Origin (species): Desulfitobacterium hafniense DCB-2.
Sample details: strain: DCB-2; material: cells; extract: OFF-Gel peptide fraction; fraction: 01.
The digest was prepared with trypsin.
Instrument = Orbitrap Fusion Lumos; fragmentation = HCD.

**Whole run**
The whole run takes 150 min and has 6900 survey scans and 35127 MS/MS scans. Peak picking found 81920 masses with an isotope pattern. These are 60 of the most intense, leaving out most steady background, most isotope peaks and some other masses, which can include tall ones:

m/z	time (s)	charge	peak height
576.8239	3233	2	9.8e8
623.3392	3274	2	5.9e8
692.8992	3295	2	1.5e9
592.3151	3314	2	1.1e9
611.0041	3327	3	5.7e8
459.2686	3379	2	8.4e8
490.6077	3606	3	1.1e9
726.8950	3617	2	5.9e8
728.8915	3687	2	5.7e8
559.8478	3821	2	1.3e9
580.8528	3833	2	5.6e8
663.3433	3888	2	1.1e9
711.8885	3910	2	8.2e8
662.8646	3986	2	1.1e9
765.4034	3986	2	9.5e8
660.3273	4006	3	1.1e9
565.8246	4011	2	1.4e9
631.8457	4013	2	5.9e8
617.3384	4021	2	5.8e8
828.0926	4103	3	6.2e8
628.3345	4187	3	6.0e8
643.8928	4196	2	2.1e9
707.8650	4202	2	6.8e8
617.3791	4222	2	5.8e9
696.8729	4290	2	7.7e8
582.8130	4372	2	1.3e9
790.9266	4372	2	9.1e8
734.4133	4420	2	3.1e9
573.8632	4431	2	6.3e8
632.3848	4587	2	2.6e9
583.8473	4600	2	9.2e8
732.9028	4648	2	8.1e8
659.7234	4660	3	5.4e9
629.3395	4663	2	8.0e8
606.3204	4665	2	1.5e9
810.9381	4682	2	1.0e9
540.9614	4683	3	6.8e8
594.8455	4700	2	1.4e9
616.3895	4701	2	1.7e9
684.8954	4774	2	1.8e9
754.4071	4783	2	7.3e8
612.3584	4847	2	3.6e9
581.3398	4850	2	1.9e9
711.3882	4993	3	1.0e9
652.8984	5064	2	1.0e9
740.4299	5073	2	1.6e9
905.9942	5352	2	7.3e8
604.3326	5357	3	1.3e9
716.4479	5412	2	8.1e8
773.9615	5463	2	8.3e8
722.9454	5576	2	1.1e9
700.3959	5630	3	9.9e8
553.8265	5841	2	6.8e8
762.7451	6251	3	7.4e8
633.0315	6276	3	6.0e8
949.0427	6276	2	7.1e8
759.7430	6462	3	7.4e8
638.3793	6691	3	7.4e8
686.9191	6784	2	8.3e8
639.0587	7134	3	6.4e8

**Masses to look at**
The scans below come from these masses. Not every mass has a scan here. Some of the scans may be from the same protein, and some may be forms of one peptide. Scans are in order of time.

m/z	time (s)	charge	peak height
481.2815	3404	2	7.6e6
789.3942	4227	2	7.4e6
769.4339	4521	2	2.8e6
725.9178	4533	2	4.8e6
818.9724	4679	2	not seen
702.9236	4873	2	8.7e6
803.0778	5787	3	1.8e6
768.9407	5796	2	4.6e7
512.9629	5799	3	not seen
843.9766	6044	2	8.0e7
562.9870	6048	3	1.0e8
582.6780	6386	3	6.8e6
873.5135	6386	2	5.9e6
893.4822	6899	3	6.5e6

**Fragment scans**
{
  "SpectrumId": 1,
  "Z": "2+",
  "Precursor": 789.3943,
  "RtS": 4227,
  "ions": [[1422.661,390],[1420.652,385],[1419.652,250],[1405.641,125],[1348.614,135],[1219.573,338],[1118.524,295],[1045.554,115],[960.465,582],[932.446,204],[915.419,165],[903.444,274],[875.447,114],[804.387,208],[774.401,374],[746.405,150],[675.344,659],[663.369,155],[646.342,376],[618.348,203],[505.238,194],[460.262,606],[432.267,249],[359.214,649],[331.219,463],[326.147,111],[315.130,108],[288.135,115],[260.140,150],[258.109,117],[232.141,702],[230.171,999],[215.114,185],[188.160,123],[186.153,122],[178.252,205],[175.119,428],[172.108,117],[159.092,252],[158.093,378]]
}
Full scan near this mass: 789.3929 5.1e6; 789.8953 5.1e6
Best candidate: [+229.1629]-ETWQEGLGSEGR
Est. probability: 99%
Lower-ranked matches: none close
Source protein: FAD dependent oxidoreductase (Dhaf_3145, B8G1B5)
Annotated peaks:
158.093 → y1-17
159.092 → imm(W)
175.119 → y1
215.114 → y2-17
230.171 → cleaved tag
232.141 → y2
258.109 → internal QE
260.140 → internal TW-28
288.135 → internal TW
315.130 → internal QEG
331.219 → a1
359.214 → b1
432.267 → a2
460.262 → b2
505.238 → y5
618.348 → a3
646.342 → b3
675.344 → y7
746.405 → a4
774.401 → b4
804.387 → y8
875.447 → a5
903.444 → b5
915.419 → y9-17
932.446 → y9
960.465 → b6
1118.524 → y10
1219.573 → y11

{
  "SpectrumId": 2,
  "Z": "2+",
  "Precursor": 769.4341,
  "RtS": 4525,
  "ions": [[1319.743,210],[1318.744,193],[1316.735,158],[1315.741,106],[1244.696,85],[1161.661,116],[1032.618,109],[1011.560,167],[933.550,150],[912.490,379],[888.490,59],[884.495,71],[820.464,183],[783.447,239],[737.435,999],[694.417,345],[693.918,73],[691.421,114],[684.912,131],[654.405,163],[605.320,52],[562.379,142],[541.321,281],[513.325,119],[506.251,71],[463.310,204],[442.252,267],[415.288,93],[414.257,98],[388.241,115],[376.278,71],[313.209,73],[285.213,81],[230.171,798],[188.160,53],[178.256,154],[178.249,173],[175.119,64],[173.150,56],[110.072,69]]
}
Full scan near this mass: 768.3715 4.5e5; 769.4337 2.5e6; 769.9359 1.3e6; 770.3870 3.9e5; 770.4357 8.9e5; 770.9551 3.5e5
Best candidate: [+229.1629]-M[+15.9949]EVIEEVK[+229.1629]S
Est. probability: 99%
Lower-ranked matches: none close
Source protein: FAD dependent oxidoreductase (Dhaf_3145, B8G1B5)
Annotated peaks:
230.171 → cleaved tag
442.252 → b2-64
463.310 → y2
506.251 → b2
541.321 → b3-64
562.379 → y3
605.320 → b3
654.405 → b4-64
691.421 → y4
737.435 → precursor-64(2+)
783.447 → b5-64
820.464 → y5
912.490 → b6-64
933.550 → y6
1011.560 → b7-64
1032.618 → y7
1161.661 → y8

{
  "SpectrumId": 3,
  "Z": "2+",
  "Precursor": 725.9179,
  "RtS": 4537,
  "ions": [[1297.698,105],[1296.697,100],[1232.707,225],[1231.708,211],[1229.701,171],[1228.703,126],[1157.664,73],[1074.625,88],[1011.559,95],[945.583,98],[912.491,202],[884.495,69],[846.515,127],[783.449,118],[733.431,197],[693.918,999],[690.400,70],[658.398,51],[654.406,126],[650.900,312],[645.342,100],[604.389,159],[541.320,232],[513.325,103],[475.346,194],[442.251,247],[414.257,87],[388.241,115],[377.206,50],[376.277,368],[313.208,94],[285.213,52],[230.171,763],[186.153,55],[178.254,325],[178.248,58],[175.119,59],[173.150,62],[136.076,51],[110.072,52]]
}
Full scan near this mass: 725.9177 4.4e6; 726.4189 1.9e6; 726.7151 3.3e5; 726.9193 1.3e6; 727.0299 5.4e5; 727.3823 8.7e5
Relative to scan 2, the neutral mass is about 87.03 Da lighter. Shifted by that mass: scan 2's y2 to 376.277 (y1 here), y3 to 475.346 (y2 here), y4 to 604.389 (y3 here), y5 to 733.431 (y4 here), y6 to 846.515 (y5 here).
Best candidate: [+229.1629]-M[+15.9949]EVIEEVK[+229.1629]
Est. probability: 99%
Lower-ranked matches: none close
Source protein: FAD dependent oxidoreductase (Dhaf_3145, B8G1B5)
Annotated peaks:
230.171 → cleaved tag
376.277 → y1
377.206 → b1
442.251 → b2-64
475.346 → y2
541.320 → b3-64
604.389 → y3
654.406 → b4-64
693.918 → precursor-64(2+)
733.431 → y4
783.449 → b5-64
846.515 → y5
912.491 → b6-64
945.583 → y6
1011.559 → b7-64
1074.625 → y7

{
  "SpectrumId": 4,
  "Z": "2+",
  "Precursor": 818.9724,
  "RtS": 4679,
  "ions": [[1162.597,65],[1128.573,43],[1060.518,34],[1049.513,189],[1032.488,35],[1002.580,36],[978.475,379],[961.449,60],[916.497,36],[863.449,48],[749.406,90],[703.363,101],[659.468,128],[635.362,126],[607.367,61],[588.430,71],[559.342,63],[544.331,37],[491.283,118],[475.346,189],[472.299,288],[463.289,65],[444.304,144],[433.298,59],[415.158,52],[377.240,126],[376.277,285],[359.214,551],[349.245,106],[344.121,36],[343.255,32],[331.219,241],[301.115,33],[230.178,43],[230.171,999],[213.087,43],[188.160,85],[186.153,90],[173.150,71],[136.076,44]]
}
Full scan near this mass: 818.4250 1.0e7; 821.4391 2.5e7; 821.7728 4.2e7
Best candidate: [+229.1629]-EIYNNDAIVK[+229.1629]
Est. probability: 99%
Lower-ranked matches: none close
Source protein: FAD dependent oxidoreductase (Dhaf_3145, B8G1B5)
Annotated peaks:
136.076 → imm(Y)
230.171 → cleaved tag
301.115 → internal NDA
331.219 → a1
344.121 → internal NND
359.214 → b1
376.277 → y1
415.158 → internal NNDA
444.304 → a2
472.299 → b2
475.346 → y2
588.430 → y3
607.367 → a3
635.362 → b3
659.468 → y4
749.406 → b4
863.449 → b5
961.449 → b6-17
978.475 → b6
1002.580 → y7
1032.488 → b7-17
1049.513 → b7
1162.597 → b8

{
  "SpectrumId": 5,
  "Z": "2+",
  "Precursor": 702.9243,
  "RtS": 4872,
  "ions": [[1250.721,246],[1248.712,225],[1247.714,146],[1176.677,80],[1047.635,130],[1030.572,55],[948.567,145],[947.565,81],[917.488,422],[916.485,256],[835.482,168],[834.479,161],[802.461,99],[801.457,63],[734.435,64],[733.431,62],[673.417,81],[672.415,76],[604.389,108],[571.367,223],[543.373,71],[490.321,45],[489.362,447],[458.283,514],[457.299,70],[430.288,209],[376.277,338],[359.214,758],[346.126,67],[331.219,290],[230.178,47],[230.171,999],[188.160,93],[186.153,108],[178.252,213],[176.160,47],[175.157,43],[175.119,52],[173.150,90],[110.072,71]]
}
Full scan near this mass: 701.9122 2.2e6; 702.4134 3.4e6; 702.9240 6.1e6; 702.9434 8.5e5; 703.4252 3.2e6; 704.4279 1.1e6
Best candidate: [+229.1629]-EVITEDLK[+229.1629]
Est. probability: 99%
Lower-ranked matches: none close
Source protein: FAD dependent oxidoreductase (Dhaf_3145, B8G1B5)
Annotated peaks:
230.171 → cleaved tag
331.219 → a1
346.126 → internal TED
359.214 → b1
376.277 → y1
430.288 → a2
458.283 → b2
489.362 → y2
543.373 → a3
571.367 → b3
604.389 → y3
672.415 → b4
733.431 → y4
801.457 → b5
834.479 → y5
835.482 → y5+i
916.485 → b6
947.565 → y6

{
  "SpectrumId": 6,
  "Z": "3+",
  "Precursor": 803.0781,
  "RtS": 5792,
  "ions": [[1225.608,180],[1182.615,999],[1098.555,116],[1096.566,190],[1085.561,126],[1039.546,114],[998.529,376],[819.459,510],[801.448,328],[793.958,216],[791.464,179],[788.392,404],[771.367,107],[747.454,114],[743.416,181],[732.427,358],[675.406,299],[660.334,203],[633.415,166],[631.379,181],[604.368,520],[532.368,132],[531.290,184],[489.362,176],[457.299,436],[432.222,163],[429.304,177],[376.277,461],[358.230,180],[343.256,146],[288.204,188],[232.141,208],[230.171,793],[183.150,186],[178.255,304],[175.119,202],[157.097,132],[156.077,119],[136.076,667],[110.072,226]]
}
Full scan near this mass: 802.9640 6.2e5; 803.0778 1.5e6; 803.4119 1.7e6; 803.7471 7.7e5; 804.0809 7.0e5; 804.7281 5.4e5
Best candidate: [+229.1629]-AGVFAGSYGGEPSPIQEVAEGR
Est. probability: 99%
Lower-ranked matches: none close
Source protein: FAD dependent oxidoreductase (Dhaf_3145, B8G1B5)
Annotated peaks:
136.076 → imm(Y)
157.097 → internal GV
175.119 → y1
230.171 → cleaved tag
232.141 → y2
358.230 → b2
429.304 → a3
432.222 → y4
457.299 → b3
531.290 → y5
604.368 → b4
660.334 → y6
675.406 → b5
732.427 → b6
771.367 → y7-17
788.392 → y7
791.464 → a7
801.448 → b7-18
819.459 → b7
998.529 → y9
1039.546 → b9
1085.561 → y10
1096.566 → b10
1182.615 → y11
1225.608 → b11

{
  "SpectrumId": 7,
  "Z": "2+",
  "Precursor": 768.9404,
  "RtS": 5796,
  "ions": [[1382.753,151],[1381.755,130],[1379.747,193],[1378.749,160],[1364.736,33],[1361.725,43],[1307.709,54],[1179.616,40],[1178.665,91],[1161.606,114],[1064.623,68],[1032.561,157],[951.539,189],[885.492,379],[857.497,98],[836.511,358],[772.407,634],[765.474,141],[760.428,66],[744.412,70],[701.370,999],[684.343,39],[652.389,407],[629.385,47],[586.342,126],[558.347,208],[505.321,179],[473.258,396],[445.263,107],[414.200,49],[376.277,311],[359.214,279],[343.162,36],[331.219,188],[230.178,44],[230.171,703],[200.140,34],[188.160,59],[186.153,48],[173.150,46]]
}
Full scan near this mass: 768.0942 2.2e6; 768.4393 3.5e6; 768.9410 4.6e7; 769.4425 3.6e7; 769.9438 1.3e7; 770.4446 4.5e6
Best candidate: [+229.1629]-ENIDAIFEK[+229.1629]
Est. probability: 99%
Lower-ranked matches: none close
Source protein: Sporulation protein YtfJ (Dhaf_0908, B8FY84)
Annotated peaks:
230.171 → cleaved tag
331.219 → a1
343.162 → internal NID
359.214 → b1
376.277 → y1
414.200 → internal NIDA
445.263 → a2
473.258 → b2
505.321 → y2
558.347 → a3
586.342 → b3
652.389 → y3
684.343 → b4-17
701.370 → b4
744.412 → a5
760.428 → precursor-17(2+)
765.474 → y4
772.407 → b5
836.511 → y5
857.497 → a6
885.492 → b6
951.539 → y6
1032.561 → b7
1064.623 → y7
1161.606 → b8
1178.665 → y8

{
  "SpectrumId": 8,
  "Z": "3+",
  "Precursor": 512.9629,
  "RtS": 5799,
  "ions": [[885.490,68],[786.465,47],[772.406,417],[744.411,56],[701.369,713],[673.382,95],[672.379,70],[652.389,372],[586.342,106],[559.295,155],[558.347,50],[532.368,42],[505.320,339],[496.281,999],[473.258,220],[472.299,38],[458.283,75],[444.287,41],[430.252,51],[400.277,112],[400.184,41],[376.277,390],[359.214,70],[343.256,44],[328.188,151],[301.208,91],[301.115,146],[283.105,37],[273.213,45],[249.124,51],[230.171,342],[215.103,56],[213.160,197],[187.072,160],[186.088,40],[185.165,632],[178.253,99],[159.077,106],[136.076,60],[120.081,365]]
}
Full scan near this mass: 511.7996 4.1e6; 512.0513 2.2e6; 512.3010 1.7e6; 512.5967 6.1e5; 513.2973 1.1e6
Same neutral mass as scan 7, in a different charge state and at about the same time. The peaks in common include that scan's b2, b3, b4, b5, b6, y1, y2 and y3.
Best candidate: [+229.1629]-ENIDAIFEK[+229.1629]
Est. probability: 99%
Lower-ranked matches: none close
Source protein: Sporulation protein YtfJ (Dhaf_0908, B8FY84)
Annotated peaks:
120.081 → imm(F)
159.077 → internal DA-28
187.072 → internal DA
230.171 → cleaved tag
359.214 → b1
376.277 → y1
473.258 → b2
505.320 → y2
558.347 → a3
586.342 → b3
652.389 → y3
701.369 → b4
744.411 → a5
772.406 → b5
885.490 → b6

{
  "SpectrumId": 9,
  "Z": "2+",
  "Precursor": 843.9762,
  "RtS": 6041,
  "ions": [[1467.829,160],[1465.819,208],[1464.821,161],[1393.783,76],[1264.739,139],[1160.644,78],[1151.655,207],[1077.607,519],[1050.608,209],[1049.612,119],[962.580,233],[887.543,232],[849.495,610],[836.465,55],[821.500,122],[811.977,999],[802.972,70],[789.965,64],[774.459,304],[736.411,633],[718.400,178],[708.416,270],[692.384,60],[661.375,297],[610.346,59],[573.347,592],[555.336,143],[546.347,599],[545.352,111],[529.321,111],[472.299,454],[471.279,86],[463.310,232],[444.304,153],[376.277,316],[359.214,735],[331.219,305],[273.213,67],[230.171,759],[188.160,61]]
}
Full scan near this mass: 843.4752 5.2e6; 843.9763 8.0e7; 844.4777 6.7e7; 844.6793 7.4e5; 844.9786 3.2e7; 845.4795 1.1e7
Best candidate: [+229.1629]-ELTYLLDM[+15.9949]SK[+229.1629]
Est. probability: 99%
Lower-ranked matches: none close
Source protein: Transcriptional regulator, MarR family (Dhaf_0324, B8G0X2)
Annotated peaks:
230.171 → cleaved tag
331.219 → a1
359.214 → b1
376.277 → y1
444.304 → a2
463.310 → y2
472.299 → b2
545.352 → a3
546.347 → y3-64
555.336 → b3-18
573.347 → b3
610.346 → y3
661.375 → y4-64
708.416 → a4
718.400 → b4-18
736.411 → b4
774.459 → y5-64
811.977 → precursor-64(2+)
821.500 → a5
849.495 → b5
887.543 → y6-64
962.580 → b6
1049.612 → a7
1050.608 → y7-64
1077.607 → b7
1151.655 → y8-64
1160.644 → b8-64
1264.739 → y9-64

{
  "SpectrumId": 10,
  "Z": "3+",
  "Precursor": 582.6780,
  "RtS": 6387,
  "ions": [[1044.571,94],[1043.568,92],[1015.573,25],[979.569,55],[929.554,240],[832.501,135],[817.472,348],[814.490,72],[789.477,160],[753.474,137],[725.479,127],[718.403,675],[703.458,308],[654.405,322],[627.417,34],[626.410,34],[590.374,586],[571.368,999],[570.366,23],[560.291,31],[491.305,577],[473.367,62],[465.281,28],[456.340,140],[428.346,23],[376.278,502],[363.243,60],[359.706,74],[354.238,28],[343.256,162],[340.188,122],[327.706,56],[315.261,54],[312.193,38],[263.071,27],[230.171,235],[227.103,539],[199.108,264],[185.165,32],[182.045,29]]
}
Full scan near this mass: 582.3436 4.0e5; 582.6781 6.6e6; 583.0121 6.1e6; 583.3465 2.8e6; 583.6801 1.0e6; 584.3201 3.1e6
Best candidate: [+229.1629]-LLDM[+15.9949]VPEIVDK[+229.1629]
Est. probability: 99%
Lower-ranked matches: none close
Source protein: Sporulation protein YtfJ (Dhaf_0908, B8FY84)
Annotated peaks:
199.108 → internal PE-28
227.103 → internal PE
230.171 → cleaved tag
263.071 → internal DM[+15.9949]
315.261 → a1
340.188 → internal PEI
343.256 → b1
376.278 → y1
428.346 → a2
456.340 → b2
465.281 → y6(2+)
491.305 → y2
571.368 → b3
590.374 → y3
654.405 → b4-64
703.458 → y4
718.403 → b4
753.474 → b5-64
789.477 → a5
814.490 → y5-18
817.472 → b5
832.501 → y5
929.554 → y6
979.569 → b7-64
1015.573 → a7
1043.568 → b7
1044.571 → b7+i

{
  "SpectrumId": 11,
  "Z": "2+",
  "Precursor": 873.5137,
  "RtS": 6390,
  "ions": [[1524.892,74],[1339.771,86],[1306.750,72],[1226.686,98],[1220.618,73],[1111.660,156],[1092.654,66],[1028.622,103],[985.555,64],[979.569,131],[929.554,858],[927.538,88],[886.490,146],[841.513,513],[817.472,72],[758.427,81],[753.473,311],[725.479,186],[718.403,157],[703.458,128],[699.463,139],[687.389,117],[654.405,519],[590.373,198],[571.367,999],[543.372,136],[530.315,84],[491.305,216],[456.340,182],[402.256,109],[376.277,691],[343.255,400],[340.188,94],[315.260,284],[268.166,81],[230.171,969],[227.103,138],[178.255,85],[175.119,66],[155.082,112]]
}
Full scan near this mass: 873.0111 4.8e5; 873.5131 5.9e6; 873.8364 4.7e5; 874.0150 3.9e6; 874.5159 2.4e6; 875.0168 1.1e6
The same neutral mass as scan 10, in a different charge state and at about the same time. The peaks in common include scan 10's b3, b4, b5, y1, y2, y3, y4 and y6.
Best candidate: [+229.1629]-LLDM[+15.9949]VPEIVDK[+229.1629]
Est. probability: 99%
Lower-ranked matches: none close
Source protein: Sporulation protein YtfJ (Dhaf_0908, B8FY84)
Annotated peaks:
227.103 → internal PE
230.171 → cleaved tag
315.260 → a1
340.188 → internal PEI
343.255 → b1
376.277 → y1
456.340 → b2
491.305 → y2
543.372 → a3
571.367 → b3
590.373 → y3
654.405 → b4-64
703.458 → y4
718.403 → b4
753.473 → b5-64
817.472 → b5
841.513 → precursor-64(2+)
929.554 → y6
979.569 → b7-64
1028.622 → y7
1092.654 → b8-64
1111.660 → y8-64
1226.686 → y9-64
1306.750 → b10-64
1339.771 → y10-64

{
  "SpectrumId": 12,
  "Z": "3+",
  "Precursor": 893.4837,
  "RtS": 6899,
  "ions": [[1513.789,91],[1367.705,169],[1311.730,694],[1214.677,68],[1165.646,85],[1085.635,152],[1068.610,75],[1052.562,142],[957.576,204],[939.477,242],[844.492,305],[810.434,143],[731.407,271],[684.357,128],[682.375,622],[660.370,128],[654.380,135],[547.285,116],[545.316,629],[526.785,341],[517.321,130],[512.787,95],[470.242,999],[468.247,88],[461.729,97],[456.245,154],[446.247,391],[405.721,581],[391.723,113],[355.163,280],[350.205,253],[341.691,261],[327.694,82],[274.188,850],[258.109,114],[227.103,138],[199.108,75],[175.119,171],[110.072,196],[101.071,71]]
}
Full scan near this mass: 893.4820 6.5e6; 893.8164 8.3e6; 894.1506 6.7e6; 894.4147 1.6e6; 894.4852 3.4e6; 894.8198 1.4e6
Best candidate: [+229.1629]-SEVHQELLSDPEQLLAIASDVR
Est. probability: 99%
Lower-ranked matches: none close
Source protein: Molybdopterin-guanine dinucleotide biosynthesis protein B (Dhaf_4097, B8FTL4)
Annotated peaks:
101.071 → imm(Q)
110.072 → imm(H)
175.119 → y1
199.108 → internal PE-28
227.103 → internal PE
258.109 → internal QE
274.188 → y2
341.691 → b4(2+)
355.163 → internal PEQ
405.721 → b5(2+)
446.247 → b2
461.729 → b6-17(2+)
468.247 → internal PEQL
470.242 → b6(2+)
517.321 → a3
526.785 → b7(2+)
545.316 → b3
547.285 → y5
654.380 → a4
660.370 → y6
682.375 → b4
684.357 → b10(2+)
731.407 → y7
810.434 → b5
844.492 → y8
939.477 → b6
957.576 → y9
1052.562 → b7
1068.610 → y10-17
1085.635 → y10
1165.646 → b8
1214.677 → y11
1311.730 → y12
1367.705 → b10
1513.789 → y14

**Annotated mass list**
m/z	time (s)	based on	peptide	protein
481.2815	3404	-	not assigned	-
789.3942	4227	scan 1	[+229.1629]-ETWQEGLGSEGR	FAD dependent oxidoreductase (B8G1B5)
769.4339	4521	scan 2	[+229.1629]-M[+15.9949]EVIEEVK[+229.1629]S	FAD dependent oxidoreductase (B8G1B5)
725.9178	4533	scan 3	[+229.1629]-M[+15.9949]EVIEEVK[+229.1629]	FAD dependent oxidoreductase (B8G1B5)
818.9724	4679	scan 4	[+229.1629]-EIYNNDAIVK[+229.1629]	FAD dependent oxidoreductase (B8G1B5)
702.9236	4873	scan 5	[+229.1629]-EVITEDLK[+229.1629]	FAD dependent oxidoreductase (B8G1B5)
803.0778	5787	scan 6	[+229.1629]-AGVFAGSYGGEPSPIQEVAEGR	FAD dependent oxidoreductase (B8G1B5)
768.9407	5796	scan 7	[+229.1629]-ENIDAIFEK[+229.1629]	Sporulation protein YtfJ (B8FY84)
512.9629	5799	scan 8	[+229.1629]-ENIDAIFEK[+229.1629]	Sporulation protein YtfJ (B8FY84)
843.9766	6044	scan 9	[+229.1629]-ELTYLLDM[+15.9949]SK[+229.1629]	Transcriptional regulator, MarR family (B8G0X2)
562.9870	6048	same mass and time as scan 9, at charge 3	[+229.1629]-ELTYLLDM[+15.9949]SK[+229.1629]	Transcriptional regulator, MarR family (B8G0X2)
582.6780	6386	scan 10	[+229.1629]-LLDM[+15.9949]VPEIVDK[+229.1629]	Sporulation protein YtfJ (B8FY84)
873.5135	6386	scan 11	[+229.1629]-LLDM[+15.9949]VPEIVDK[+229.1629]	Sporulation protein YtfJ (B8FY84)
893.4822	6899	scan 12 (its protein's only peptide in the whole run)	[+229.1629]-SEVHQELLSDPEQLLAIASDVR	Molybdopterin-guanine dinucleotide biosynthesis protein B (B8FTL4) (rests on one peptide)

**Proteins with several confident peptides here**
- Scans 1, 2, 3, 4, 5 and 6: 6 peptides of FAD dependent oxidoreductase (Dhaf_3145, B8G1B5). These scans cover residues 162-169, 230-251, 342-351, 669-680 and 761-769 of its 769 residues.
- Scans 7, 8, 10 and 11: 2 peptides of Sporulation protein YtfJ (Dhaf_0908, B8FY84). These scans cover residues 7-15 and 100-110 of its 119 residues.